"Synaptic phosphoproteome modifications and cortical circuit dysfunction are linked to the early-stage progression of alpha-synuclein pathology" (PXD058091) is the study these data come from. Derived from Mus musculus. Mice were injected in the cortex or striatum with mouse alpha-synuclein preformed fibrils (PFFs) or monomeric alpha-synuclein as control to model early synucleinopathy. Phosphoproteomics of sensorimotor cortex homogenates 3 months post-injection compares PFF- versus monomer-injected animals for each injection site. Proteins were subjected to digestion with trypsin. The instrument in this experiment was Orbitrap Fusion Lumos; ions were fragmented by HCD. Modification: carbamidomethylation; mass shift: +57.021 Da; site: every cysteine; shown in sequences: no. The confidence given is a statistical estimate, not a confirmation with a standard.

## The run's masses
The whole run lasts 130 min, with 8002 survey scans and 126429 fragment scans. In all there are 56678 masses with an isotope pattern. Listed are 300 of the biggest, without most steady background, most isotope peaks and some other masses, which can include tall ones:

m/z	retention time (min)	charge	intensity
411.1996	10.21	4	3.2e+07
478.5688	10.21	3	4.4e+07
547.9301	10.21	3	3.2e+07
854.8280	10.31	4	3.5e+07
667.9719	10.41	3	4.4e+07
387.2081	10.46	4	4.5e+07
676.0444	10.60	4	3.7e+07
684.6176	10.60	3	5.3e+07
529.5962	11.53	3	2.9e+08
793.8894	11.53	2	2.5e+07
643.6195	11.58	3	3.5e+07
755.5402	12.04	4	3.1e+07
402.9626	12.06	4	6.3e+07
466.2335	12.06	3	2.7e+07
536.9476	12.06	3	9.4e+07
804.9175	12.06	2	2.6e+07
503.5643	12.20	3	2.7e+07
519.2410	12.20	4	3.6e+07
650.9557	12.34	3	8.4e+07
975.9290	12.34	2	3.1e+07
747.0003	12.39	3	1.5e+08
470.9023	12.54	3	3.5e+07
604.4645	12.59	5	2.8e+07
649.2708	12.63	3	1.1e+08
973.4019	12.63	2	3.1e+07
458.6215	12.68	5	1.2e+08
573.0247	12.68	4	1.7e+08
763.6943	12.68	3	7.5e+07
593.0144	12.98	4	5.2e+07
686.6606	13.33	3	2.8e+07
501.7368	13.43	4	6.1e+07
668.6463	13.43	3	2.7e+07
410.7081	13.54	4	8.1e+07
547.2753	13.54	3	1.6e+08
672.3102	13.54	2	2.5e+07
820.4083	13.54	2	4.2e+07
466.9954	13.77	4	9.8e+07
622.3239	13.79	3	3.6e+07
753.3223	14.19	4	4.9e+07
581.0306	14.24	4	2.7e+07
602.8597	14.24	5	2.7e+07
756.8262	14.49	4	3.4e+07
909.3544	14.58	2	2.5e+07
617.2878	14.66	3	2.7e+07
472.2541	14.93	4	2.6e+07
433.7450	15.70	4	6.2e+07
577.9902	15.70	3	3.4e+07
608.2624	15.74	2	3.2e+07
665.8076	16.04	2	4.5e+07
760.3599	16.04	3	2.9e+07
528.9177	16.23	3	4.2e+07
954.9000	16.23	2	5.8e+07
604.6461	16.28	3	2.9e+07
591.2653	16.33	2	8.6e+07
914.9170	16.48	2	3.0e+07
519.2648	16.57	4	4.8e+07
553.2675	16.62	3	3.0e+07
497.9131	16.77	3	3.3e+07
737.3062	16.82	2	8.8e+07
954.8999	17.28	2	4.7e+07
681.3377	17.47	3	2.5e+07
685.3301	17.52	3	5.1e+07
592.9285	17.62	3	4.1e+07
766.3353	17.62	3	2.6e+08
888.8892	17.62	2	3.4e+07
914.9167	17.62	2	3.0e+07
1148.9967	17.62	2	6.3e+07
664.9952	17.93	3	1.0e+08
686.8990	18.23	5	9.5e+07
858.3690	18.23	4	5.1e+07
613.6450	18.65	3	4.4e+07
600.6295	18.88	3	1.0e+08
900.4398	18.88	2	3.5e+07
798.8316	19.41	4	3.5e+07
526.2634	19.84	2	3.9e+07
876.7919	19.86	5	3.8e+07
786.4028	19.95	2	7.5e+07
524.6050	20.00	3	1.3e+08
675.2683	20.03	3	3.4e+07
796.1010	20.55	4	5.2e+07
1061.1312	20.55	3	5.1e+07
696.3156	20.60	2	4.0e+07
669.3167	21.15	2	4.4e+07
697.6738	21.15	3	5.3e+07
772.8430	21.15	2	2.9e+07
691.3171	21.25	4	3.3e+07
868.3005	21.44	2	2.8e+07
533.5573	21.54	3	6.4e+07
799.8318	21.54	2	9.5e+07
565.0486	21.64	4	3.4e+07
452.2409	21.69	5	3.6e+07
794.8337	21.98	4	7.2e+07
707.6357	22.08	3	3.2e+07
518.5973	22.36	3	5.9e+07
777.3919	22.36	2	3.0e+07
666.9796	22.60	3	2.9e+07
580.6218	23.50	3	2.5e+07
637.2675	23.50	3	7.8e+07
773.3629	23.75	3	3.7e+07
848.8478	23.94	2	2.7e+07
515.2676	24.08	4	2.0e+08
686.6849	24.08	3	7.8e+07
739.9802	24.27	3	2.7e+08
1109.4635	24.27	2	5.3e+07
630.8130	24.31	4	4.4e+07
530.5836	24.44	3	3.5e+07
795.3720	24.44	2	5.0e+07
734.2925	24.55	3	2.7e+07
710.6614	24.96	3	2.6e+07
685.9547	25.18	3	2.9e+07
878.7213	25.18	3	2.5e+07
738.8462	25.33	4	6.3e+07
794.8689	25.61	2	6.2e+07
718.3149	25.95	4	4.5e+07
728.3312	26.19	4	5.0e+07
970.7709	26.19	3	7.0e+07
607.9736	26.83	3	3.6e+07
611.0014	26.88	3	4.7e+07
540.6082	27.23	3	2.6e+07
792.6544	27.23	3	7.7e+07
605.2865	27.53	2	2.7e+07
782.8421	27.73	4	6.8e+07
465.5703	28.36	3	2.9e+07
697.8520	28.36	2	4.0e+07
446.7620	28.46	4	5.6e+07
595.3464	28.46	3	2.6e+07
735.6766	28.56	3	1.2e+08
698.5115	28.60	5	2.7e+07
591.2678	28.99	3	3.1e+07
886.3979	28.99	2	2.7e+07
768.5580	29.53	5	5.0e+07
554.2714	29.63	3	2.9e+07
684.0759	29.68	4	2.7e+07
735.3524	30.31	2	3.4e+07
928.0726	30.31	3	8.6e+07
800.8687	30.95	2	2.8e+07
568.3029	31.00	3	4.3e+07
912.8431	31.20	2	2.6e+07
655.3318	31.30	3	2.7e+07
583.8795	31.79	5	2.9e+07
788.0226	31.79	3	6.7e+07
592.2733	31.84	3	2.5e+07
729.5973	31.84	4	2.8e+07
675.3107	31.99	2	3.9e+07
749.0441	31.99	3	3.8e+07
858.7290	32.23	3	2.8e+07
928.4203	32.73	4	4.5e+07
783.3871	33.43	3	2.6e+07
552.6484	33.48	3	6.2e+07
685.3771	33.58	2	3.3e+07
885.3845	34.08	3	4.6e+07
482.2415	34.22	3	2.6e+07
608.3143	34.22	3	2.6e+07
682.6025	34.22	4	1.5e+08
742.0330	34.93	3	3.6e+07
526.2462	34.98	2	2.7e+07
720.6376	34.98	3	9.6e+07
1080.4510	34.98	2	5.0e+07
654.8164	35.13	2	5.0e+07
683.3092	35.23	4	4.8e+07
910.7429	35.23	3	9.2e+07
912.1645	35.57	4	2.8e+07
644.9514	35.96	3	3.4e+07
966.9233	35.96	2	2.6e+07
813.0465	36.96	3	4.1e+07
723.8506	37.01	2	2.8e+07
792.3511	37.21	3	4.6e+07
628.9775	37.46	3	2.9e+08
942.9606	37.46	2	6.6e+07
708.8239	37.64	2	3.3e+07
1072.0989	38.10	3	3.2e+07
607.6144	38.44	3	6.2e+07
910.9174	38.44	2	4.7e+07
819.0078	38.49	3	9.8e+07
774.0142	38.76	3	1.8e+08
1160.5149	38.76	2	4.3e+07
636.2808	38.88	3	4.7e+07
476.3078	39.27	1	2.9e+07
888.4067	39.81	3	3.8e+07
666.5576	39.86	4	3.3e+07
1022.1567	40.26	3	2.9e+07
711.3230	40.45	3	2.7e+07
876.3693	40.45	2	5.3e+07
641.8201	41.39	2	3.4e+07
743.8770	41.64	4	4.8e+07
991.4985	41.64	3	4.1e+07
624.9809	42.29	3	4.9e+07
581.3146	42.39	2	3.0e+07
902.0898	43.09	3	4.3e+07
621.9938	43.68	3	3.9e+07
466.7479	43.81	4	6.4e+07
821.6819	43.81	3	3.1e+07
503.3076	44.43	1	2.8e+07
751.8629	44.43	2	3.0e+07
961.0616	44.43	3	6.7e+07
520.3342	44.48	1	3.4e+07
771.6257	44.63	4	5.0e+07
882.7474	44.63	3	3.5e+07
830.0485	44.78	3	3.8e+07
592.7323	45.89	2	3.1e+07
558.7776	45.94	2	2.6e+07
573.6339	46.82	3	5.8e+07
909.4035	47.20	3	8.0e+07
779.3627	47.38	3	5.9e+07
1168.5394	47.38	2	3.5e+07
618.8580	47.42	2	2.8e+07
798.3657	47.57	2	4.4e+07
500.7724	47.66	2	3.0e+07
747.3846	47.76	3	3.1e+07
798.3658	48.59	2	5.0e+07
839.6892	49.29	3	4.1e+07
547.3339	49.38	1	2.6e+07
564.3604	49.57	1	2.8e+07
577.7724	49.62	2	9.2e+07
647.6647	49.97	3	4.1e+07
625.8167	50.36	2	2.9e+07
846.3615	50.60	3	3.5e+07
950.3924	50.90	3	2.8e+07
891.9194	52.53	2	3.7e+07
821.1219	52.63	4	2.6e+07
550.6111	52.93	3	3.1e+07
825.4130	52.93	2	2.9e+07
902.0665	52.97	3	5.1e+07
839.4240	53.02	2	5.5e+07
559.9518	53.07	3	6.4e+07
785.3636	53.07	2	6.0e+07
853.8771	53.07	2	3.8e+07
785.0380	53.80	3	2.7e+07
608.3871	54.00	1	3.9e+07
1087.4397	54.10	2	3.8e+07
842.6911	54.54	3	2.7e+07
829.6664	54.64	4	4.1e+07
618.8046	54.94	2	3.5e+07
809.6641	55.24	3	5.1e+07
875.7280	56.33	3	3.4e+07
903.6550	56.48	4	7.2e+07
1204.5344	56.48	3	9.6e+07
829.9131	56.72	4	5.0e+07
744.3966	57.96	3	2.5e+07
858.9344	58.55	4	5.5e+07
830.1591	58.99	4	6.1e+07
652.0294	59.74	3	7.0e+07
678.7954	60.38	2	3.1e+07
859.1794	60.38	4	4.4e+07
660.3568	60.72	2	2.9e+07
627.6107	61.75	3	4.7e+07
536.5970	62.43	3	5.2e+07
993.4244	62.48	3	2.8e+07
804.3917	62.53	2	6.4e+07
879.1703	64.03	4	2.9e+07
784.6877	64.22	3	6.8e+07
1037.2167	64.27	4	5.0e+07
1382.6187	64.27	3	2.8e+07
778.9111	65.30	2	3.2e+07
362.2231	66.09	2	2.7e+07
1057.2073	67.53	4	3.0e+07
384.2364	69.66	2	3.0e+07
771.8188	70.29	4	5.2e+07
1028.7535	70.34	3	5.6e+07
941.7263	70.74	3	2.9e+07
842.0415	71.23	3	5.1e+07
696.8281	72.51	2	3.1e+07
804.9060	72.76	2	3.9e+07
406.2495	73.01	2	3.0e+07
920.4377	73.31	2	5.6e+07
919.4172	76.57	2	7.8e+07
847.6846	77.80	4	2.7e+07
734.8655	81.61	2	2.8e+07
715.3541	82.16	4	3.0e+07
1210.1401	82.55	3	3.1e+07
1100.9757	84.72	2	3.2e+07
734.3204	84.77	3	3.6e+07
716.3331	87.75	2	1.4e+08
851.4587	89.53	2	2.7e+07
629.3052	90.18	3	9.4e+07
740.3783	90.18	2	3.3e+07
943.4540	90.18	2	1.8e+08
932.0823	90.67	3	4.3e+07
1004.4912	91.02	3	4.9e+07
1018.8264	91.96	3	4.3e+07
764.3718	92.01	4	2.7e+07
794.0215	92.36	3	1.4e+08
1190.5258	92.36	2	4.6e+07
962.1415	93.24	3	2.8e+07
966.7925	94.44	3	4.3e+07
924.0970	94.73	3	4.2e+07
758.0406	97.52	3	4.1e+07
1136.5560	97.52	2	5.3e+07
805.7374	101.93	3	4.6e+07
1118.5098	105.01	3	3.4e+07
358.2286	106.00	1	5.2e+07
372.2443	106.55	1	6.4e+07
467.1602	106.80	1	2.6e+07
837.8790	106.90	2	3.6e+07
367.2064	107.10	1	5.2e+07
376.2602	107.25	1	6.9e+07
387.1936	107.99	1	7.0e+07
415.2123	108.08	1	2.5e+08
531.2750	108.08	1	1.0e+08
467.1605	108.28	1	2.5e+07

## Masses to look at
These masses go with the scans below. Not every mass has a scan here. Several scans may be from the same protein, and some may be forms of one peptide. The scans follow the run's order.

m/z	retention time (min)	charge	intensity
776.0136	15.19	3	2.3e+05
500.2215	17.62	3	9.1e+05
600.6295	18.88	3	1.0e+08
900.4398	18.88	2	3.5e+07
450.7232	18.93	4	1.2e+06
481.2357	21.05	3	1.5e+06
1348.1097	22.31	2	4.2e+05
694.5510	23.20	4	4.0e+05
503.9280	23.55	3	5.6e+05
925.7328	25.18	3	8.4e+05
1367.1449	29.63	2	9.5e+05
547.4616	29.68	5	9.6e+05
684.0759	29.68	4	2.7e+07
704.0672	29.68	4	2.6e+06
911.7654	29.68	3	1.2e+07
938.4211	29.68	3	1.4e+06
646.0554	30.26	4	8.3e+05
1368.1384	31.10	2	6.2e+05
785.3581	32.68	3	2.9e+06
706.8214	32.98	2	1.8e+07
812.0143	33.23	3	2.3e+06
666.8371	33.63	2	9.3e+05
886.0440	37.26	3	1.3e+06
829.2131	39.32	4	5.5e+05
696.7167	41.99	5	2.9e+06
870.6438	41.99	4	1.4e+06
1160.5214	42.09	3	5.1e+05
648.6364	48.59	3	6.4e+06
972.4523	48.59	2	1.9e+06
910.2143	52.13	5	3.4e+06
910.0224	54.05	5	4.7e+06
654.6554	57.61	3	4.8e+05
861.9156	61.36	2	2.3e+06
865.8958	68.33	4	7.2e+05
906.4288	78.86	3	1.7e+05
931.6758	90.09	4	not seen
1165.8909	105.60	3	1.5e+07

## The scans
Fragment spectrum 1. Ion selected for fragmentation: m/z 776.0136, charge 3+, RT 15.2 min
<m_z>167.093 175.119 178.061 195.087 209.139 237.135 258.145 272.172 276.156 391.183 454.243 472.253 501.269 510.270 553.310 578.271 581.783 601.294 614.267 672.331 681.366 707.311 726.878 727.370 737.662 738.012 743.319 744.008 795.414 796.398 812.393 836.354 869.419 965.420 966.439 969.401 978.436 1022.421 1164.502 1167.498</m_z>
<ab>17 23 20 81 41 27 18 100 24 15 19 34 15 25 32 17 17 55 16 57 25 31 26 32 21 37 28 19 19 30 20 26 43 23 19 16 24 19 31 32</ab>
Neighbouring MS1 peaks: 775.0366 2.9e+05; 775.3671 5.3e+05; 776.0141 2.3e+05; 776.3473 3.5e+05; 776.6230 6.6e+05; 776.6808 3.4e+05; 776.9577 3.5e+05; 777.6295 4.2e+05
Fragment annotation: 237.135 is b2-NH3, 258.145 is y2-H2O, 276.156 is y2, 391.183 is y3, 454.243 is b4, 501.269 is y4-H2O, 553.310 is b5, 681.366 is b6, 795.414 is b7, 978.436 is y8, 1164.502 is y10
Best match: RPEAVQNT[Phospho]SVDASEDQKDEK
Reliability: 0.45
Alternative assignments: RPEAVQNTS[Phospho]VDASEDQKDEK 0.40
The doubt is over which residue is modified.
From: cGMP-dependent 3',5'-cyclic phosphodiesterase (Pde2a, Q922S4)

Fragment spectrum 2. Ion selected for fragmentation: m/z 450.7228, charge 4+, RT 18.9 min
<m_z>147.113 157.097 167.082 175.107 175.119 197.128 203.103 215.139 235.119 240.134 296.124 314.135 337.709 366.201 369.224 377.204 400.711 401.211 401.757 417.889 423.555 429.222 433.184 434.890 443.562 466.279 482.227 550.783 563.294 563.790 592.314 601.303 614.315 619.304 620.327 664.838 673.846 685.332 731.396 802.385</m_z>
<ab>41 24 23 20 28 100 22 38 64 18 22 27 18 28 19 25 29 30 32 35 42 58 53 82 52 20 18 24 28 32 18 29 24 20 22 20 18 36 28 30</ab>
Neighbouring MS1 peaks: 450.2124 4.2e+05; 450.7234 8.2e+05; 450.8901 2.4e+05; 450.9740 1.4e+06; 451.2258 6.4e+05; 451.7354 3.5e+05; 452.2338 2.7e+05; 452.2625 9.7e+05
Fragment annotation: 147.113 is y1, 215.139 is a2, 366.201 is y6^2+, 377.204 is y3, 400.711 is y7-H3PO4^2+, 401.211 is y7-H3PO4^2+ M+1, 482.227 is y12^3+, 673.846 is y12-H3PO4^2+, 731.396 is y6
Best match: ELITTKDTS[Phospho]PEKTEK
Reliability: 0.85
From: Microtubule-associated protein 2 (Map2, P20357)

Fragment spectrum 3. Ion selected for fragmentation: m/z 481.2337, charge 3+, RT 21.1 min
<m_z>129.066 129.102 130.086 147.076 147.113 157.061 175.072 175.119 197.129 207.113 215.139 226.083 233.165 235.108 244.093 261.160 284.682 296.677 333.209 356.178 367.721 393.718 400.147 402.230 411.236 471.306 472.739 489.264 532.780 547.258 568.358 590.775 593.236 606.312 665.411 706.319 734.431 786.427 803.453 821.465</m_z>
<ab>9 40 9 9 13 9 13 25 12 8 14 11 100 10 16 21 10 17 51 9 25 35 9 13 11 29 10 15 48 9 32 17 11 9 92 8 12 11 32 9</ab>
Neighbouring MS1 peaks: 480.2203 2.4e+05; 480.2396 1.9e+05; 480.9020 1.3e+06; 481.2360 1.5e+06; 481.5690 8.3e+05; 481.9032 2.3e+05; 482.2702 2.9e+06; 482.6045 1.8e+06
Fragment annotation: 129.102 is y1-H2O, 130.086 is y1-NH3, 147.113 is y1, 215.139 is a2, 356.178 is y3-NH3
Best match: ELITTKDTS[Phospho]PEK
Reliability: 0.30
Alternative assignments: LFSSS[Phospho]SSPPPAKR as its M+1 isotope 0.20; ELITTKDT[Phospho]SPEK 0.15; ELIT[Phospho]TKDTSPEK 0.10
From: Microtubule-associated protein 2 (Map2, P20357), if the peptide is right

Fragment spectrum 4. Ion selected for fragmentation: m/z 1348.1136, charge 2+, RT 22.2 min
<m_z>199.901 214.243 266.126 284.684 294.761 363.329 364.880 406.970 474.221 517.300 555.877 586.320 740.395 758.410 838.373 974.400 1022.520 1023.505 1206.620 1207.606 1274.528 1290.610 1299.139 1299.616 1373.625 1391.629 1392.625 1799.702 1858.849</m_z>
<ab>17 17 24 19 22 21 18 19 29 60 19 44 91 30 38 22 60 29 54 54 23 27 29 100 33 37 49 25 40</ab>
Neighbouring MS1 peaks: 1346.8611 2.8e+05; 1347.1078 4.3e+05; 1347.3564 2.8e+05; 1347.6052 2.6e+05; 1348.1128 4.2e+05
Fragment annotation: 266.126 is b3, 474.221 is b5, 517.300 is y5, 586.320 is y6-H3PO4, 740.395 is y8-H3PO4, 838.373 is y8, 1022.520 is y11-H3PO4, 1206.620 is y13-H3PO4, 1373.625 is b16-H2O, 1391.629 is b16, 1392.625 is b16 M+1
Best match: GAHAHSGPTSAGSSSVPSPGQPGS[Phospho]PSVSK
Reliability: 0.90
From: Protein piccolo (Pclo, Q9QYX7)

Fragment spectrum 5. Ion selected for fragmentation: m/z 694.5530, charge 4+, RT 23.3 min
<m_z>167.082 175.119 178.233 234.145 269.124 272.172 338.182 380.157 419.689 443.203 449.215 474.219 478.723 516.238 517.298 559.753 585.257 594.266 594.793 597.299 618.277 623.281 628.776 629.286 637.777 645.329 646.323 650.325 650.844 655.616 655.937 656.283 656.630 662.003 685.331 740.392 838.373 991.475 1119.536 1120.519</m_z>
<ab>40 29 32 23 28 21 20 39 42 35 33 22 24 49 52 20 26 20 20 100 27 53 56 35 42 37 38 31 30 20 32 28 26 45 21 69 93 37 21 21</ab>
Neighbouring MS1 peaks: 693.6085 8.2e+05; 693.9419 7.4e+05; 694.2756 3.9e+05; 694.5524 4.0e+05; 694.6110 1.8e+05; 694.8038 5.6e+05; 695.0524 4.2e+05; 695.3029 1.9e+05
Fragment annotation: 234.145 is y2, 419.689 is y8^2+, 443.203 is b10-H2O^2+, 474.219 is b5, 478.723 is b11-H2O^2+, 516.238 is b12^2+, 517.298 is y5, 559.753 is b13^2+, 594.266 is b14-H3PO4^2+, 618.277 is b7, 637.777 is b15-H3PO4^2+, 740.392 is y8-H3PO4, 838.373 is y8, 1120.519 is y11
Best match: GAHAHSGPTSAGSS[Phospho]SVPSPGQPGS[Phospho]PSVSK
Reliability: 0.30
Alternative assignments: GAHAHSGPTSAGSSS[Phospho]VPSPGQPGS[Phospho]PSVSK 0.20; GAHAHSGPTS[Phospho]AGSSSVPSPGQPGS[Phospho]PSVSK 0.15; GAHAHSGPT[Phospho]SAGSSSVPSPGQPGS[Phospho]PSVSK 0.10
The doubt is over which residue is modified.
From: Protein piccolo (Pclo, Q9QYX7), if the peptide is right

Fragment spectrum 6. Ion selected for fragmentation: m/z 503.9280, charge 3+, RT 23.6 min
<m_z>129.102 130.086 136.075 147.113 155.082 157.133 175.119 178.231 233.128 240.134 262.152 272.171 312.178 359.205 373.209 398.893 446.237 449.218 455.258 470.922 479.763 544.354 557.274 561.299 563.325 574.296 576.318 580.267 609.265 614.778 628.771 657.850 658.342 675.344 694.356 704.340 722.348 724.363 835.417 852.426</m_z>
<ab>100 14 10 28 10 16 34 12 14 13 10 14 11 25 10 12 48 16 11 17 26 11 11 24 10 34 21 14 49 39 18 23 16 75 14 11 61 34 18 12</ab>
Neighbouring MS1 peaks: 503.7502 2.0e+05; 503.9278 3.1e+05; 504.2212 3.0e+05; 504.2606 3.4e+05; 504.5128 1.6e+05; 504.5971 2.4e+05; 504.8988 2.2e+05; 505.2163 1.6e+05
Fragment annotation: 175.119 is y1, 262.152 is y2, 359.205 is y3, 446.237 is y4, 557.274 is y5-NH3, 574.296 is y5, 609.265 is b6, 675.344 is y6, 694.356 is a7, 704.340 is b7-H2O, 722.348 is b7
Best match: VDHGAEIITQSPSR
Reliability: 0.99
From: Microtubule-associated protein 2 (Map2, P20357)

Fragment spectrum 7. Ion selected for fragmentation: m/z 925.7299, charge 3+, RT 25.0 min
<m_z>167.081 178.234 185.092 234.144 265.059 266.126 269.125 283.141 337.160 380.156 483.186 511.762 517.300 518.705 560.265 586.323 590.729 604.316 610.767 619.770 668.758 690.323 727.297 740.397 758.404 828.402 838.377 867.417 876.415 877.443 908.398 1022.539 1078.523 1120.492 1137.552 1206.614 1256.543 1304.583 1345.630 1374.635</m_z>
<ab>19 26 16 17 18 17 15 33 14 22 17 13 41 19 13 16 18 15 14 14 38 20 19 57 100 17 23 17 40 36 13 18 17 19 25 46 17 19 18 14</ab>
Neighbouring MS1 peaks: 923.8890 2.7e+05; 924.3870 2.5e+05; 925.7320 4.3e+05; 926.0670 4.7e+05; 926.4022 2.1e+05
Fragment annotation: 234.144 is y2, 266.126 is b3, 283.141 is internal PGQ, 337.160 is b4, 511.762 is y11-H3PO4^2+, 517.300 is y5, 586.323 is y6-H3PO4, 727.297 is b16-H2O^2+, 740.397 is y8-H3PO4, 838.377 is y8, 1022.539 is y11-H3PO4, 1120.492 is y11, 1206.614 is y13-H3PO4, 1304.583 is y13
Best match: GAHAHSGPTSAGSSS[Phospho]VPSPGQPGS[Phospho]PSVSK
Reliability: 0.30
Alternative assignments: GAHAHSGPTSAGSS[Phospho]SVPSPGQPGS[Phospho]PSVSK 0.15; GAHAHSGPTS[Phospho]AGSSSVPSPGQPGS[Phospho]PSVSK 0.15; GAHAHSGPTSAGS[Phospho]SSVPSPGQPGS[Phospho]PSVSK 0.10
The doubt is over which residue is modified.
From: Protein piccolo (Pclo, Q9QYX7), if the peptide is right

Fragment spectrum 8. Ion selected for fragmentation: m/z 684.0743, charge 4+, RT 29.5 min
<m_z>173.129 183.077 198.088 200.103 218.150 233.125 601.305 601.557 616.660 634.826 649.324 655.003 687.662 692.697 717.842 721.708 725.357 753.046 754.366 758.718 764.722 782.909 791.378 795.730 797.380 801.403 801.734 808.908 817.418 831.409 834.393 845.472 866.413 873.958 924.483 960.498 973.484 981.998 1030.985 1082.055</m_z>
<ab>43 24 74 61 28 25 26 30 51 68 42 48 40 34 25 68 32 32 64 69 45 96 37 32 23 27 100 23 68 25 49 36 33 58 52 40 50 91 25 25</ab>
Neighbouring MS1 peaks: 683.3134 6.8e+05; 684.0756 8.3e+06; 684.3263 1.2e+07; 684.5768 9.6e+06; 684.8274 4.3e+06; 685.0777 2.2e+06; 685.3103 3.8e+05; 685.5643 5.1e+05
Fragment annotation: 198.088 is b3-H2O, 200.103 is internal AQ, 218.150 is y2, 649.324 is y16^3+, 687.662 is y17^3+, 725.357 is y18^3+, 754.366 is y19^3+, 782.909 is y13^2+, 797.380 is y20^3+, 817.418 is y14-H3PO4^2+, 845.472 is y7, 866.413 is y14^2+, 873.958 is y15-H3PO4^2+, 924.483 is y16-H3PO4^2+, 960.498 is y8, 973.484 is y16^2+, 981.998 is y17-H3PO4^2+, 1030.985 is y17^2+, 1082.055 is y19-H3PO4^2+
Best match: GSAQESLDTIS[Phospho]PKNQHDEKELQAK
Reliability: 0.90
From: Microtubule-associated protein 2 (Map2, P20357)

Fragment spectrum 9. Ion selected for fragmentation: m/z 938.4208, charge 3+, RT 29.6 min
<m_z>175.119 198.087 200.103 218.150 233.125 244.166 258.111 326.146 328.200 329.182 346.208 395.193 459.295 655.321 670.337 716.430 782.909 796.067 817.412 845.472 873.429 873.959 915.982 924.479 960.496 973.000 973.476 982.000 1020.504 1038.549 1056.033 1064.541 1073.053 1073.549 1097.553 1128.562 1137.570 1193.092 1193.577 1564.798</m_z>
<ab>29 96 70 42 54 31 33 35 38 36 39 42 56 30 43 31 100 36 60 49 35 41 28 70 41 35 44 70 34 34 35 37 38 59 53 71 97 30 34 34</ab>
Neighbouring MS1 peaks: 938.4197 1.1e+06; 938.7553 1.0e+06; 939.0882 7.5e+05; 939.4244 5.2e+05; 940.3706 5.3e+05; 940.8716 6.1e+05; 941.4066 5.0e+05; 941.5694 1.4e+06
Relative to scan 8, the neutral mass is about 79.97 Da heavier. Shared peaks include scan 8's y2, y7, y8, y13^2+ and y16^2+.
Fragment annotation: 198.087 is b3-H3PO4, 200.103 is internal AQ, 218.150 is y2, 258.111 is internal QE, 326.146 is b4-H3PO4, 328.200 is y3-H2O, 329.182 is y3-NH3, 346.208 is y3, 459.295 is y4, 670.337 is y11^2+, 716.430 is y6, 782.909 is y13^2+, 817.412 is y14-H3PO4^2+, 845.472 is y7, 873.959 is y15-H3PO4^2+, 924.479 is y16-H3PO4^2+, 960.496 is y8, 973.476 is y16^2+, 982.000 is y17-H3PO4^2+, 1038.549 is y18-H3PO4^2+, 1097.553 is y9, 1564.798 is y13
Best match: GS[Phospho]AQESLDTIS[Phospho]PKNQHDEKELQAK
Reliability: 0.85
Alternative assignments: GSAQES[Phospho]LDTIS[Phospho]PKNQHDEKELQAK 0.10
The doubt is over which residue is modified.
From: Microtubule-associated protein 2 (Map2, P20357)

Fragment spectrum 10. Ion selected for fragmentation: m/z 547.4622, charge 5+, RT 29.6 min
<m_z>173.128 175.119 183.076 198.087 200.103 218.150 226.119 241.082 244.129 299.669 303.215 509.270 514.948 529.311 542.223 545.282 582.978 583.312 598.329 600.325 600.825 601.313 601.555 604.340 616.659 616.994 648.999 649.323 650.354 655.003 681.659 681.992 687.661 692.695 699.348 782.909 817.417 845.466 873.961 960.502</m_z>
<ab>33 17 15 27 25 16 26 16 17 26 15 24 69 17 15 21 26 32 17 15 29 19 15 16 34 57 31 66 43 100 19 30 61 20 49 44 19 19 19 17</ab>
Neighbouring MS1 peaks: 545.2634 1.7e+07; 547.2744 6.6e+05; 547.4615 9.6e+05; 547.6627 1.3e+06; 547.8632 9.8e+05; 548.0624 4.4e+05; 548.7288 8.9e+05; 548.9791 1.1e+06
Same neutral mass as scan 8, at another charge and at about the same time. The peaks in common include scan 8's y2, y7, y8, y13^2+, y16^3+ and y17^3+.
Fragment annotation: 198.087 is b3-H2O, 218.150 is y2, 542.223 is b6-H2O, 649.323 is y16^3+, 687.661 is y17^3+, 782.909 is y13^2+, 817.417 is y14-H3PO4^2+, 845.466 is y7, 873.961 is y15-H3PO4^2+, 960.502 is y8
Best match: GSAQESLDTIS[Phospho]PKNQHDEKELQAK
Reliability: 0.90
From: Microtubule-associated protein 2 (Map2, P20357)

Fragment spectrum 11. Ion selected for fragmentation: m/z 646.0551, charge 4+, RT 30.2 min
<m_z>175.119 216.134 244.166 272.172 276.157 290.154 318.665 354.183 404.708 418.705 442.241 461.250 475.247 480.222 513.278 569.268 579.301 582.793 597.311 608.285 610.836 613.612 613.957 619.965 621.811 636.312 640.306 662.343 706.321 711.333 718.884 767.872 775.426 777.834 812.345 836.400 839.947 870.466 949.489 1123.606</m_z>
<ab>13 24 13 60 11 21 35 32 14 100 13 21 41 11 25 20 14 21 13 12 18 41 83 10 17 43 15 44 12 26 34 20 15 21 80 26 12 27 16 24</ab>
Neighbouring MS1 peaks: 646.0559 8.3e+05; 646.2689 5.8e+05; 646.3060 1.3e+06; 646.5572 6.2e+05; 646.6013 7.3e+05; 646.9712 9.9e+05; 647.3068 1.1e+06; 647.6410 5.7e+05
Fragment annotation: 175.119 is y1, 272.172 is y2, 290.154 is b5^2+, 318.665 is b6^2+, 354.183 is b7^2+, 418.705 is b8^2+, 442.241 is b4, 475.247 is b9^2+, 513.278 is y10-H3PO4^2+, 579.301 is b5, 711.333 is y13-H3PO4^2+, 767.872 is y14-H3PO4^2+, 836.400 is b8, 949.489 is b9
Best match: ARVDHGAEIITQS[Phospho]PSRSSVAS[Phospho]PR
Reliability: 0.70
Alternative assignments: ARVDHGAEIIT[Phospho]QSPSRSSVAS[Phospho]PR 0.05
The doubt is over which residue is modified.
From: Microtubule-associated protein 2 (Map2, P20357), if the peptide is right

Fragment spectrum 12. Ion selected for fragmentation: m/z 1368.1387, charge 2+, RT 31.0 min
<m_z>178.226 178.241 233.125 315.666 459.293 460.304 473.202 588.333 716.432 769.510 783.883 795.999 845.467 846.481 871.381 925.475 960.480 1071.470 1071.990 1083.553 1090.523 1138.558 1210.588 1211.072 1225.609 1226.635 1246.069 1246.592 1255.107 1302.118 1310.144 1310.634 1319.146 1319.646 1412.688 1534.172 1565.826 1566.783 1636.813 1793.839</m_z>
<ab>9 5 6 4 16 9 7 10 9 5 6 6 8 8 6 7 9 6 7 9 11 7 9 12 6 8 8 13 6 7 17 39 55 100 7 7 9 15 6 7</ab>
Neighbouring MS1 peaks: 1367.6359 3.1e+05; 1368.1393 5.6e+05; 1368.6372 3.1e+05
Fragment annotation: 459.293 is y4, 473.202 is b5, 588.333 is y5, 716.432 is y6, 845.467 is y7, 871.381 is b9-H2O, 1210.588 is y21-H3PO4^2+, 1225.609 is y10
Best match: GSAQESLDTIS[Phospho]PKNQHDEKELQAK as its M+2 isotope
Reliability: 0.40
Alternative assignments: GSAQES[Phospho]LDTISPKN[Deamidated]QHDEKELQAK as its M+1 isotope 0.25; GSAQESLDT[Phospho]ISPKNQHDEKELQAK as its M+2 isotope 0.15; GSAQES[Phospho]LDTISPKNQHDEKELQAK as its M+2 isotope 0.10
From: Microtubule-associated protein 2 (Map2, P20357)

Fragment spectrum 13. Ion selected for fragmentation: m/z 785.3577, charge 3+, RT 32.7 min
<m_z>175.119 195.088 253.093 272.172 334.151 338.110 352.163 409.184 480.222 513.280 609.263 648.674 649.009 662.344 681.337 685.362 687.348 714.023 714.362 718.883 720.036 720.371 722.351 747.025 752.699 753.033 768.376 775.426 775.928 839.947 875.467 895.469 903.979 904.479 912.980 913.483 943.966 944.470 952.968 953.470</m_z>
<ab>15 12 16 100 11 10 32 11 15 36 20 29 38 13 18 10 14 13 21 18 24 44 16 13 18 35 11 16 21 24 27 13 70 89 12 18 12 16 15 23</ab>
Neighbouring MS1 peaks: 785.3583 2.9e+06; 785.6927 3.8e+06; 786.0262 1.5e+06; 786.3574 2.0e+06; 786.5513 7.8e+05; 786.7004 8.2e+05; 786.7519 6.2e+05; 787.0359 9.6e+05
Relative to scan 6, this peptide measures about 844.29 Da heavier. The peaks in common include that scan's b6, b7 and y1.
Fragment annotation: 175.119 is y1, 272.172 is y2, 334.151 is b3-H2O, 338.110 is internal VAS[Phospho], 352.163 is b3, 409.184 is b4, 480.222 is b5, 513.280 is y10-H3PO4^2+, 609.263 is b6, 685.362 is y7-H3PO4, 722.351 is b7, 752.699 is precursor-H3PO4^3+, 753.033 is precursor-H3PO4^3+ M+1, 952.968 is y18-H3PO4^2+, 953.470 is y18-H3PO4^2+ M+1
Best match: VDHGAEIITQS[Phospho]PSRSSVAS[Phospho]PR
Reliability: 0.60
Alternative assignments: VDHGAEIITQS[Phospho]PSRSS[Phospho]VASPR 0.05; VDHGAEIITQS[Phospho]PSRS[Phospho]SVASPR 0.05; VDHGAEIIT[Phospho]QSPSRSSVAS[Phospho]PR 0.05
The doubt is over which residue is modified.
From: Microtubule-associated protein 2 (Map2, P20357), if the peptide is right

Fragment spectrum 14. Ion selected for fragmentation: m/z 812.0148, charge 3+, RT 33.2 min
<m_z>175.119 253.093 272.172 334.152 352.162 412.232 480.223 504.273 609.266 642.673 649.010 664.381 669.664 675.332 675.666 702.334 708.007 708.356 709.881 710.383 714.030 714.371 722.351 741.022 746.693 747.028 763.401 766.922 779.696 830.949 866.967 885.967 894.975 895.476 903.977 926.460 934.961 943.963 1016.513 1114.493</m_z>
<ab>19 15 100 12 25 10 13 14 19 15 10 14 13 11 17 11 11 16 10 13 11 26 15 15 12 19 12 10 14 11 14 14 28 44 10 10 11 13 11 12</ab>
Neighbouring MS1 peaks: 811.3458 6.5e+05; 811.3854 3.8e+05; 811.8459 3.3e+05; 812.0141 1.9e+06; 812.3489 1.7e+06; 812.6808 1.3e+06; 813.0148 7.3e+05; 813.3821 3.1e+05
Fragment annotation: 175.119 is y1, 272.172 is y2, 334.152 is b3-H2O, 352.162 is b3, 412.232 is y4-H3PO4, 480.223 is b5, 609.266 is b6, 722.351 is b7
Best match: VDHGAEIITQS[Phospho]PSRS[Phospho]SVAS[Phospho]PR
Reliability: 0.15
Alternative assignments: VDHGAEIITQS[Phospho]PSRSS[Phospho]VAS[Phospho]PR 0.15; VDHGAEIITQS[Phospho]PS[Phospho]RSSVAS[Phospho]PR 0.10; VDHGAEIIT[Phospho]QS[Phospho]PSRSSVAS[Phospho]PR 0.05
The doubt is over which residue is modified.
From: Microtubule-associated protein 2 (Map2, P20357), if the peptide is right

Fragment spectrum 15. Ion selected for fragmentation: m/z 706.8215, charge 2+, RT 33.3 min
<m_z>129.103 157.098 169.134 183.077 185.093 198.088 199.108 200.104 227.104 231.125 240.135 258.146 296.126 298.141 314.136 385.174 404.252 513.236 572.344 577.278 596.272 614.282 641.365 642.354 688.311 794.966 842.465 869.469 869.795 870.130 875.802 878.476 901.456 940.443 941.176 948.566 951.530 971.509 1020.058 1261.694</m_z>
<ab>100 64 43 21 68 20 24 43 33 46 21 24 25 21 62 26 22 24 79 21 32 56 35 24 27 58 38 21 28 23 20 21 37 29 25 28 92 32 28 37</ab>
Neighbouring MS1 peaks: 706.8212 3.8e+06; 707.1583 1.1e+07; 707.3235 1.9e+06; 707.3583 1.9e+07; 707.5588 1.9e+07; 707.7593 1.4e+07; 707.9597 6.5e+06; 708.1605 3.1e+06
Fragment annotation: 129.103 is y1-H2O, 198.088 is b3-H2O, 642.354 is y6-H3PO4, 842.465 is y8-H3PO4, 940.443 is y8, 971.509 is y9-H3PO4
Best match: GSAQESLDTIS[Phospho]PK
Reliability: 0.75
Alternative assignments: GSAQESLDT[Phospho]ISPK 0.10; GSAQES[Phospho]LDTISPK 0.05
The doubt is over which residue is modified.
From: Microtubule-associated protein 2 (Map2, P20357)

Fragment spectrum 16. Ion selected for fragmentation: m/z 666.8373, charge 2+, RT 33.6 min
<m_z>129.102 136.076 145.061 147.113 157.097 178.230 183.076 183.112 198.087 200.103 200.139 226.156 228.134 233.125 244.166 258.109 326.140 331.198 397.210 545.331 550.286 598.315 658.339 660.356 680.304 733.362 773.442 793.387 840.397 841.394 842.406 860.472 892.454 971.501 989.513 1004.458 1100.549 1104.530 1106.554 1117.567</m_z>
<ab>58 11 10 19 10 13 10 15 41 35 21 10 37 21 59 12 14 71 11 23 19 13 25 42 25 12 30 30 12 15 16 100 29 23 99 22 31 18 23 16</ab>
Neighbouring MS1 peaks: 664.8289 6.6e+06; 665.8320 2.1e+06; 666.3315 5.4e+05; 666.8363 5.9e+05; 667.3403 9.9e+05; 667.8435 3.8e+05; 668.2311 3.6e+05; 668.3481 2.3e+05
Fragment annotation: 129.102 is y1-H2O, 145.061 is b2, 147.113 is y1, 198.087 is b3-H2O, 200.103 is internal AQ, 226.156 is y2-H2O, 244.166 is y2, 258.109 is internal QE, 331.198 is y3, 545.331 is y5, 550.286 is y10-H2O^2+, 660.356 is y6, 773.442 is y7, 860.472 is y8, 971.501 is y9-H2O, 989.513 is y9, 1100.549 is y10-NH3, 1117.567 is y10
Best match: GSAQESLDTISPK
Reliability: 0.99
From: Microtubule-associated protein 2 (Map2, P20357)

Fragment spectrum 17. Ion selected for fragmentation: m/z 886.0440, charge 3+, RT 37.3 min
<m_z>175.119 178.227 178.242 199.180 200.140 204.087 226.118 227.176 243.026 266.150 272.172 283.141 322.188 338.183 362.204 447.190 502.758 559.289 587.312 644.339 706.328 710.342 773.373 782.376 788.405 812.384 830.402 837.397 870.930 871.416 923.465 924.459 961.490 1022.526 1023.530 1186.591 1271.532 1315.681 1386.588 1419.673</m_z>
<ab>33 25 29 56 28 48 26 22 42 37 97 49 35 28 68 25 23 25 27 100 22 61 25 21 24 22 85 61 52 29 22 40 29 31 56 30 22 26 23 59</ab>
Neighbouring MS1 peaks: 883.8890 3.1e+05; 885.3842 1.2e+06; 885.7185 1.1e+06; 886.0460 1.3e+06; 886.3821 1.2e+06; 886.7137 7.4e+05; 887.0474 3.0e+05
Fragment annotation: 199.180 is a2, 226.118 is internal GPA, 227.176 is b2, 283.141 is internal GPQ, 362.204 is y3, 447.190 is internal PAYD, 587.312 is y5, 644.339 is y6, 773.373 is y7, 812.384 is y8-H2O, 830.402 is y8, 1271.532 is y13-H3PO4, 1386.588 is y14-H3PO4
Best match: ILGGPAYDQQEDGAS[Phospho]DEGEGPQSQK
Reliability: 0.90
From: Sorting nexin-25 (Snx25, Q3ZT31)

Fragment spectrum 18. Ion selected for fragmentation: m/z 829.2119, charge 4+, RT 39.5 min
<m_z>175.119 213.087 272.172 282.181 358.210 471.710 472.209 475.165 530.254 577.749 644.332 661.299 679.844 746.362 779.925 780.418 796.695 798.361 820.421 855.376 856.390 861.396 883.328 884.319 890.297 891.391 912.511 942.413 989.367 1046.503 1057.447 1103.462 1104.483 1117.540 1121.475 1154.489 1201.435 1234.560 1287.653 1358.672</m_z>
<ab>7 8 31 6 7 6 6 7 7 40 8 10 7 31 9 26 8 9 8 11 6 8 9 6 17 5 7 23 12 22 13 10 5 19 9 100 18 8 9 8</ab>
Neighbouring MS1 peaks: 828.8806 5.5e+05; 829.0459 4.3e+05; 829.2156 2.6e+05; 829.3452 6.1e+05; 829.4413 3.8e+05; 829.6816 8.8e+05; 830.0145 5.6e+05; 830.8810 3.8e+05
Fragment annotation: nothing assigned
Best match: unassigned
Seems to contain ions of: VTVAGLAGKDPVQCSR [z=2] - 175.119 is y1, 746.362 is y6, 912.511 is b10, 1046.503 is y9, 1117.540 is y10, 1287.653 is y12

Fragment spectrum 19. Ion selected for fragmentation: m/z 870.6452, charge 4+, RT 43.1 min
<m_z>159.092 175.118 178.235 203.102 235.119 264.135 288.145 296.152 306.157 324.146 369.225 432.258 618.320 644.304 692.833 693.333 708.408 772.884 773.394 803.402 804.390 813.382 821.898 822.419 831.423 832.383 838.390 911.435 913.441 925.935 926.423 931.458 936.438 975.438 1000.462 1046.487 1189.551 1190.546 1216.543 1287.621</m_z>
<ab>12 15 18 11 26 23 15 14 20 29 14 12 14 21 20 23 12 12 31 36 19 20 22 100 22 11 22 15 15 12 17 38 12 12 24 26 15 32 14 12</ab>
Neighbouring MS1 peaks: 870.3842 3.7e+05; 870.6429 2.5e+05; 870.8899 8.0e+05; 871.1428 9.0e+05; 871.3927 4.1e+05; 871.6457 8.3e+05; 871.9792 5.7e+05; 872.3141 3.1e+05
Fragment annotation: 159.092 is W immonium, 175.118 is y1, 288.145 is b3-H2O, 306.157 is b3, 432.258 is y4, 618.320 is y6, 803.402 is y9, 838.390 is b8, 913.441 is y10-H2O, 925.935 is y18-H3PO4^2+, 931.458 is y10, 1046.487 is y11
Best match: APHWTSASLTEAAAHPHS[Phospho]PEM[Oxidation]KDQGGAGEGLSR
Reliability: 0.85
From: Microtubule-associated protein 2 (Map2, P20357)

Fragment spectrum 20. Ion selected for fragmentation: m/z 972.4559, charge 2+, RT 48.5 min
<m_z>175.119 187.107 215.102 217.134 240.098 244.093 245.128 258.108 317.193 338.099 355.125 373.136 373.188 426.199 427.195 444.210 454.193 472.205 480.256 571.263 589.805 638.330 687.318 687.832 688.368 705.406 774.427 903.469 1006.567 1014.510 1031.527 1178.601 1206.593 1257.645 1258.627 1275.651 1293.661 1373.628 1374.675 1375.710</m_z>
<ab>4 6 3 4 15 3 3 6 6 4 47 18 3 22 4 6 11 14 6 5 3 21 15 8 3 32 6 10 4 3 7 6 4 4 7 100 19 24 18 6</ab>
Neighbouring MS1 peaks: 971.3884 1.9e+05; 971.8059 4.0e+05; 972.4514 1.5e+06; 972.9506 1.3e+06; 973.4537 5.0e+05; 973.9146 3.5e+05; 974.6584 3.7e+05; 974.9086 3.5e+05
Fragment annotation: 175.119 is y1, 187.107 is internal DV-CO, 215.102 is internal DV, 217.134 is internal PF-CO, 240.098 is b2-H2O, 244.093 is internal QD, 245.128 is internal PF, 258.108 is b2, 317.193 is y3, 355.125 is b3-H2O, 373.136 is b3, 373.188 is internal PFQ, 444.210 is a4, 454.193 is b4-H2O, 472.205 is b4, 480.256 is y4, 589.805 is y10-H3PO4^2+, 638.330 is y11-H3PO4^2+, 687.318 is y11^2+, 705.406 is y6, 774.427 is y7-H3PO4, 903.469 is y8-H3PO4, 1031.527 is y9-H3PO4, 1178.601 is y10-H3PO4, 1275.651 is y11-H3PO4, 1373.628 is y11
Best match: EQDVVPFQES[Phospho]PKYAAR
Reliability: 0.99
From: SH3 and multiple ankyrin repeat domains protein 1 (Shank1, D3YZU1)

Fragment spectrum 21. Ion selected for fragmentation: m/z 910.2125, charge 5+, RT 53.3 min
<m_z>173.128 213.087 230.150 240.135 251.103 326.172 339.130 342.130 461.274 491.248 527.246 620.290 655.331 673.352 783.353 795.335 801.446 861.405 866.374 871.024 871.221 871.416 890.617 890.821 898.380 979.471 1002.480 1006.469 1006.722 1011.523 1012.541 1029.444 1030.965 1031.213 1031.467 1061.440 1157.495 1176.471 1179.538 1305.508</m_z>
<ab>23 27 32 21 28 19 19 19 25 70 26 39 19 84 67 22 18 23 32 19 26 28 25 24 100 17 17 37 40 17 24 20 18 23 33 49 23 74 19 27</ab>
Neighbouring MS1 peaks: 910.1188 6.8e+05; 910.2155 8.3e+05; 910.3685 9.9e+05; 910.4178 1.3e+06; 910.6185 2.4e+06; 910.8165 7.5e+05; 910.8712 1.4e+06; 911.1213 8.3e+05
Fragment annotation: nothing assigned
Best match: no confident match

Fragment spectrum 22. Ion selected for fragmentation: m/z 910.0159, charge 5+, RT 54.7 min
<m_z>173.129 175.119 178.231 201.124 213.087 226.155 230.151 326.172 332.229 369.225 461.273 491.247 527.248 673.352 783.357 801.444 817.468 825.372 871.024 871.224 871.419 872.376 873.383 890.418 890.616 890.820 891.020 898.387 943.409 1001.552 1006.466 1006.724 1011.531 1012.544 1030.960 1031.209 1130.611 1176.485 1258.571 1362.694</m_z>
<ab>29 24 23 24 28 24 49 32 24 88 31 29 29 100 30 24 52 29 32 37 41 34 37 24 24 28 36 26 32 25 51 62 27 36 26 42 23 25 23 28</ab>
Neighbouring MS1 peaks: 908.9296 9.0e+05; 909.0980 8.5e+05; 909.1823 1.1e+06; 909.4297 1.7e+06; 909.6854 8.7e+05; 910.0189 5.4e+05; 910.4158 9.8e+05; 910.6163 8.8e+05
Fragment annotation: 173.129 is a2, 201.124 is b2, 326.172 is internal PDL, 332.229 is y3, 461.273 is y4, 527.248 is internal PDEGK, 673.352 is y6, 801.444 is y7, 890.418 is precursor-H3PO4^5+, 890.616 is precursor-H3PO4^5+ M+1, 890.820 is precursor-H3PO4^5+ M+2, 891.020 is precursor-H3PO4^5+ M+3, 1130.611 is y10, 1362.694 is y12
Best match: VTKPDLVHQEAVDKEES[Phospho]YESSGEHES[Phospho]LTMESLKPDEGKK
Reliability: 0.10
Alternative assignments: VTKPDLVHQEAVDKEES[Phospho]YES[Phospho]SGEHESLTMESLKPDEGKK 0.05; VTKPDLVHQEAVDKEESYES[Phospho]SGEHES[Phospho]LTMESLKPDEGKK 0.05; VTKPDLVHQEAVDKEES[Phospho]YESS[Phospho]GEHESLTMESLKPDEGKK 0.05
The doubt is over which residue is modified.
From: Microtubule-associated protein 2 (Map2, P20357), if the peptide is right

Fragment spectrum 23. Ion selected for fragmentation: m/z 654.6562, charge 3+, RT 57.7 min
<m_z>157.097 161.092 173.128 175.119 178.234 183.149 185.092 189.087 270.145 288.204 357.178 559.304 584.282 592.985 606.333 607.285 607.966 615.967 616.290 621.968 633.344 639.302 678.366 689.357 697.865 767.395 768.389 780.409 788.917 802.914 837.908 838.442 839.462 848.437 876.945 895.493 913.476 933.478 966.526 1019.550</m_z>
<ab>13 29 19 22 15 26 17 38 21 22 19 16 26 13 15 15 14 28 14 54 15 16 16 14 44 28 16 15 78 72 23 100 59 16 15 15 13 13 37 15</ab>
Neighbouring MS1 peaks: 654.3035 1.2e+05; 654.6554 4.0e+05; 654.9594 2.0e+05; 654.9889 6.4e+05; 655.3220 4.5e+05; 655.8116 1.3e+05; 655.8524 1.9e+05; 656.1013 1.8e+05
Fragment annotation: 161.092 is a2, 189.087 is b2, 270.145 is b3-H2O, 357.178 is b4-H3PO4, 633.344 is y11^2+, 639.302 is y5, 689.357 is y12-NH3^2+, 697.865 is y12^2+, 767.395 is y6, 788.917 is y14-H3PO4^2+, 837.908 is y14^2+, 895.493 is y7, 966.526 is y8
Best match: STVS[Phospho]IEEAVAKKEESFK
Reliability: 0.99
From: Microtubule-associated protein 2 (Map2, P20357)

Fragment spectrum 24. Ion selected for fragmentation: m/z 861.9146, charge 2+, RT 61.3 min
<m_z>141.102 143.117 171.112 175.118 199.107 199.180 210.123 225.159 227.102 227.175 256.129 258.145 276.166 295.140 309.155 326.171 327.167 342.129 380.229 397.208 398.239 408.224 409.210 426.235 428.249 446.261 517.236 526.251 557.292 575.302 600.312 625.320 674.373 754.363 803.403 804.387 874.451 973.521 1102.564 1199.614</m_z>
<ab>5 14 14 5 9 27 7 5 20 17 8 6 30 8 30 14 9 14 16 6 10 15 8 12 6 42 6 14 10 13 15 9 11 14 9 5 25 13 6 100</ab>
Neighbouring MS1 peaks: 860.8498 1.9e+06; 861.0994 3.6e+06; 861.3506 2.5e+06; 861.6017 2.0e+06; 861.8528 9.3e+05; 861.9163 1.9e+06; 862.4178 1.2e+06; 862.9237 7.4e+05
Fragment annotation: 143.117 is a2, 171.112 is b2, 199.107 is internal PT, 227.102 is internal PE, 258.145 is b3, 326.171 is internal VPE, 327.167 is b4-H3PO4, 397.208 is internal PEVA, 426.235 is b5-H3PO4, 428.249 is y4-H2O, 446.261 is y4, 526.251 is internal PEVAE, 557.292 is y5-H2O, 575.302 is y5, 600.312 is y11^2+, 625.320 is internal PEVAEV, 674.373 is y6, 874.451 is y8, 973.521 is y9, 1102.564 is y10, 1199.614 is y11
Best match: GLSS[Phospho]VPEVAEVEPTTK
Reliability: 0.95
Alternative assignments: GLS[Phospho]SVPEVAEVEPTTK 0.05
The doubt is over which residue is modified.
From: Microtubule-associated protein 2 (Map2, P20357)

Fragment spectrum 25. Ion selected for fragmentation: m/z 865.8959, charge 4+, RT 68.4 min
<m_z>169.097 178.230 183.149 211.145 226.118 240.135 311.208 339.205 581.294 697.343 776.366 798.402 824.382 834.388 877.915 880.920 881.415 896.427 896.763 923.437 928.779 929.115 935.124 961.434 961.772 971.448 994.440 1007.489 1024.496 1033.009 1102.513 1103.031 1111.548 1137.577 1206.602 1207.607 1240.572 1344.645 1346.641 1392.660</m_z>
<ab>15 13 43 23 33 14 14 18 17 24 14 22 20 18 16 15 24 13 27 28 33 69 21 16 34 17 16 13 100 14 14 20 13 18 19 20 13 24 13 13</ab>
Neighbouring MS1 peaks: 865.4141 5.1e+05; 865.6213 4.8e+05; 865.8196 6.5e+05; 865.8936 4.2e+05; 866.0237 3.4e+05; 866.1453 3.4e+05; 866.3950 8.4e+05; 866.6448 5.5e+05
Fragment annotation: 226.118 is internal AGP, 339.205 is internal AGPL, 798.402 is y6, 923.437 is b18^2+, 1007.489 is y8-NH3, 1024.496 is y8, 1111.548 is y19-H3PO4^2+, 1137.577 is y9, 1206.602 is y10-H3PO4, 1207.607 is y10-H3PO4 M+1
Best match: AAAGPLPPIS[Phospho]ADTRDQFGSSHS[Phospho]LPEVQQHMR
Reliability: 0.20
Alternative assignments: AAAGPLPPISADTRDQFGS[Phospho]SHS[Phospho]LPEVQQHMR 0.10; AAAGPLPPISADTRDQFGSS[Phospho]HS[Phospho]LPEVQQHMR 0.05; AAAGPLPPISADT[Phospho]RDQFGSSHS[Phospho]LPEVQQHMR 0.05
The doubt is over which residue is modified.
From: Protein piccolo (Pclo, Q9QYX7), if the peptide is right

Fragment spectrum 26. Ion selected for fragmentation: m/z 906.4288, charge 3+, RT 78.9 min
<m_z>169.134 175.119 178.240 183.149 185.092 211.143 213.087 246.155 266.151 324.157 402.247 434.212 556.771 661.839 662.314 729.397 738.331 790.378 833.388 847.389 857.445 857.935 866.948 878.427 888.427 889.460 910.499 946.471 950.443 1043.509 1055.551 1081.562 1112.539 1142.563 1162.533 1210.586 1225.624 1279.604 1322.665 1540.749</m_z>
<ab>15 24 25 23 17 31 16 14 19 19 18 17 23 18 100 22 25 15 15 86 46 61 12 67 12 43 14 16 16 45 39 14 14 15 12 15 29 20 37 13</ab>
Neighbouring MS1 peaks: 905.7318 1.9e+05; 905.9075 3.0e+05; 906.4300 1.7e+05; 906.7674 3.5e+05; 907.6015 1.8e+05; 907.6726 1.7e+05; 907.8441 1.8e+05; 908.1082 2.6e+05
Fragment annotation: 175.119 is y1, 183.149 is a2, 185.092 is internal SP, 211.143 is b2, 246.155 is y2, 434.212 is y4, 556.771 is y11-H3PO4^2+, 661.839 is y13-H3PO4^2+, 662.314 is y6, 790.378 is y7, 847.389 is y8, 946.471 is y9, 1043.509 is y10, 1081.562 is b10, 1112.539 is y11-H3PO4, 1210.586 is b11, 1225.624 is y12-H3PO4, 1279.604 is b12-H2O, 1322.665 is y13-H3PO4
Best match: IPIVAQNSEEESPLS[Phospho]PVGQPMGMAR
Reliability: 0.99
From: Protein piccolo (Pclo, Q9QYX7)

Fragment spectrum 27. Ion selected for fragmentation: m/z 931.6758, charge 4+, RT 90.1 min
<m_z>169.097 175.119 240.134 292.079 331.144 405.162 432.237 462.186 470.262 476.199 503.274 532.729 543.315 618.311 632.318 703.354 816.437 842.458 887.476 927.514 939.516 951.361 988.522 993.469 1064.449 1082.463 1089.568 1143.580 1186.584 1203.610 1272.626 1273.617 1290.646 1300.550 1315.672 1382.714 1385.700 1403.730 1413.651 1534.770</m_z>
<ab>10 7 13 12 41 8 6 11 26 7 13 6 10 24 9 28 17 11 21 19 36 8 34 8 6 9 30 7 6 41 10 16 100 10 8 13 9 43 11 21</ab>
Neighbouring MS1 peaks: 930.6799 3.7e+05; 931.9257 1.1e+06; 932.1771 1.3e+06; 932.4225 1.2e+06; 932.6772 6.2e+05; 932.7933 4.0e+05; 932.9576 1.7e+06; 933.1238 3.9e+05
Fragment annotation: 470.262 is y9^2+, 543.315 is y5, 842.458 is y8, 939.516 is y9, 993.469 is b10, 1300.550 is y24-H2O^2+
Best match: GHDLSPLASDILTNTSGSMDEGDDY[Phospho]LPPTTPAVEK
Reliability: 0.45
Alternative assignments: GHDLS[Phospho]PLASDILTNTSGSMDEGDDYLPPTTPAVEK 0.05
The doubt is over which residue is modified.
From: Microtubule-associated protein 2 (Map2, P20357), if the peptide is right

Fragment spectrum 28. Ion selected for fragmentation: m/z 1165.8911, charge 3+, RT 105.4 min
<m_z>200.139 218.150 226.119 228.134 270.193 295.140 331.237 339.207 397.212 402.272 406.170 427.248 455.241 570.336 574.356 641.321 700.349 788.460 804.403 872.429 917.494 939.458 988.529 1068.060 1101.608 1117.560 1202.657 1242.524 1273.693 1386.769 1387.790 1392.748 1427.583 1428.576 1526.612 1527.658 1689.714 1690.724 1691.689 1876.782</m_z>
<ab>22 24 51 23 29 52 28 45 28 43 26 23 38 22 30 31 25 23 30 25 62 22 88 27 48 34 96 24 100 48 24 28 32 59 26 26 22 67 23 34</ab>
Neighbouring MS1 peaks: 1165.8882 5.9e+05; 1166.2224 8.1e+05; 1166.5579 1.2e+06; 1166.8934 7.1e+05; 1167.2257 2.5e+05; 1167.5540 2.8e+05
Fragment annotation: 200.139 is y2-H2O, 218.150 is y2, 226.119 is internal PQ, 228.134 is internal IN, 270.193 is b2, 331.237 is y3, 402.272 is y4, 570.336 is b5, 574.356 is y6, 788.460 is y8, 917.494 is y9, 988.529 is y10, 1101.608 is y11, 1202.657 is y12, 1273.693 is y13, 1386.769 is y14
Best match: RLSNVS[Phospho]SSGS[Phospho]INLLES[Phospho]PQLATLAEDVTAALAK
Reliability: 0.15
Alternative assignments: RLSNVSSS[Phospho]GS[Phospho]INLLES[Phospho]PQLATLAEDVTAALAK 0.15; RLSNVSS[Phospho]SGS[Phospho]INLLES[Phospho]PQLATLAEDVTAALAK 0.15; RLSNVS[Phospho]S[Phospho]SGSINLLES[Phospho]PQLATLAEDVTAALAK 0.10
The doubt is over which residue is modified.
From: Microtubule-associated protein 2 (Map2, P20357), if the peptide is right

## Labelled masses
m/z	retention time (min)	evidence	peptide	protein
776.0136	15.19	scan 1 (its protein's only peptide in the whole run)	RPEAVQNT[Phospho]SVDASEDQKDEK (site uncertain)	Pde2a (rests on one peptide)
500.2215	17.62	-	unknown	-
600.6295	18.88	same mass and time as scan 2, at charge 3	ELITTKDTS[Phospho]PEKTEK	Map2
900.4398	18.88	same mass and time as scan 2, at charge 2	ELITTKDTS[Phospho]PEKTEK	Map2
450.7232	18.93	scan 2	ELITTKDTS[Phospho]PEKTEK	Map2
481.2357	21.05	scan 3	ELITTKDTS[Phospho]PEK (only a guess)	Map2, if the peptide is right
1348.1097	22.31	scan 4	GAHAHSGPTSAGSSSVPSPGQPGS[Phospho]PSVSK	Pclo
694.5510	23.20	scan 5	GAHAHSGPTSAGSS[Phospho]SVPSPGQPGS[Phospho]PSVSK (only a guess)	Pclo, if the peptide is right
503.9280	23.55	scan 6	VDHGAEIITQSPSR	Map2
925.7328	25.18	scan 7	GAHAHSGPTSAGSSS[Phospho]VPSPGQPGS[Phospho]PSVSK (only a guess)	Pclo, if the peptide is right
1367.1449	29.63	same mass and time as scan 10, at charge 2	GSAQESLDTIS[Phospho]PKNQHDEKELQAK	Map2
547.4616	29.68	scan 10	GSAQESLDTIS[Phospho]PKNQHDEKELQAK	Map2
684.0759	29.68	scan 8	GSAQESLDTIS[Phospho]PKNQHDEKELQAK	Map2
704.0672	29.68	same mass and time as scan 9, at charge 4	GS[Phospho]AQESLDTIS[Phospho]PKNQHDEKELQAK (site uncertain)	Map2
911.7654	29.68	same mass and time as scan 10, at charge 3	GSAQESLDTIS[Phospho]PKNQHDEKELQAK	Map2
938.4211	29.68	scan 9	GS[Phospho]AQESLDTIS[Phospho]PKNQHDEKELQAK (site uncertain)	Map2
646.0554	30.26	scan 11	ARVDHGAEIITQS[Phospho]PSRSSVAS[Phospho]PR (uncertain)	Map2, if the peptide is right
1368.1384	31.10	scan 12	GSAQESLDTIS[Phospho]PKNQHDEKELQAK as its M+2 isotope (modification uncertain)	Map2
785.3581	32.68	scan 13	VDHGAEIITQS[Phospho]PSRSSVAS[Phospho]PR (uncertain)	Map2, if the peptide is right
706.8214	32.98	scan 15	GSAQESLDTIS[Phospho]PK (site uncertain)	Map2
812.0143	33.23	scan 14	VDHGAEIITQS[Phospho]PSRS[Phospho]SVAS[Phospho]PR (only a guess)	Map2, if the peptide is right
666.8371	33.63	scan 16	GSAQESLDTISPK	Map2
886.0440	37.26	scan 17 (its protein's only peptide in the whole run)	ILGGPAYDQQEDGAS[Phospho]DEGEGPQSQK	Snx25 (rests on one peptide)
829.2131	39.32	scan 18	unknown	-
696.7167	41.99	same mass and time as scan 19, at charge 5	APHWTSASLTEAAAHPHS[Phospho]PEM[Oxidation]KDQGGAGEGLSR	Map2
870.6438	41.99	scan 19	APHWTSASLTEAAAHPHS[Phospho]PEM[Oxidation]KDQGGAGEGLSR	Map2
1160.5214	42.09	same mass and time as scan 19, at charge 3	APHWTSASLTEAAAHPHS[Phospho]PEM[Oxidation]KDQGGAGEGLSR	Map2
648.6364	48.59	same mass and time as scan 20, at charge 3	EQDVVPFQES[Phospho]PKYAAR	Shank1
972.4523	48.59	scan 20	EQDVVPFQES[Phospho]PKYAAR	Shank1
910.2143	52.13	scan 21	unknown	-
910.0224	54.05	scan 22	VTKPDLVHQEAVDKEES[Phospho]YESSGEHES[Phospho]LTMESLKPDEGKK (only a guess)	Map2, if the peptide is right
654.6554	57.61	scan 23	STVS[Phospho]IEEAVAKKEESFK	Map2
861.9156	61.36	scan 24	GLSS[Phospho]VPEVAEVEPTTK (site uncertain)	Map2
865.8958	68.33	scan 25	AAAGPLPPIS[Phospho]ADTRDQFGSSHS[Phospho]LPEVQQHMR (only a guess)	Pclo, if the peptide is right
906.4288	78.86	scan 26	IPIVAQNSEEESPLS[Phospho]PVGQPMGMAR	Pclo
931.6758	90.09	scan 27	GHDLSPLASDILTNTSGSMDEGDDY[Phospho]LPPTTPAVEK (only a guess)	Map2, if the peptide is right
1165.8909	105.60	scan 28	RLSNVS[Phospho]SSGS[Phospho]INLLES[Phospho]PQLATLAEDVTAALAK (only a guess)	Map2, if the peptide is right

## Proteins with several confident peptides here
- Scans 2, 6, 8, 9, 10, 12, 15, 16, 19, 23 and 24: 7 peptides of Microtubule-associated protein 2 (Map2, P20357). These scans cover residues 11-43, 444-460, 598-621, 1005-1035 and 1773-1786 of its 1828 residues. Scans 3, 11, 13, 14, 22, 27 and 28 may belong here too.
- Scans 4 and 26: 2 peptides of Protein piccolo (Pclo, Q9QYX7). These scans cover residues 4279-4303 and 4575-4603 of its 5068 residues. Scans 5, 7 and 25 may belong here too.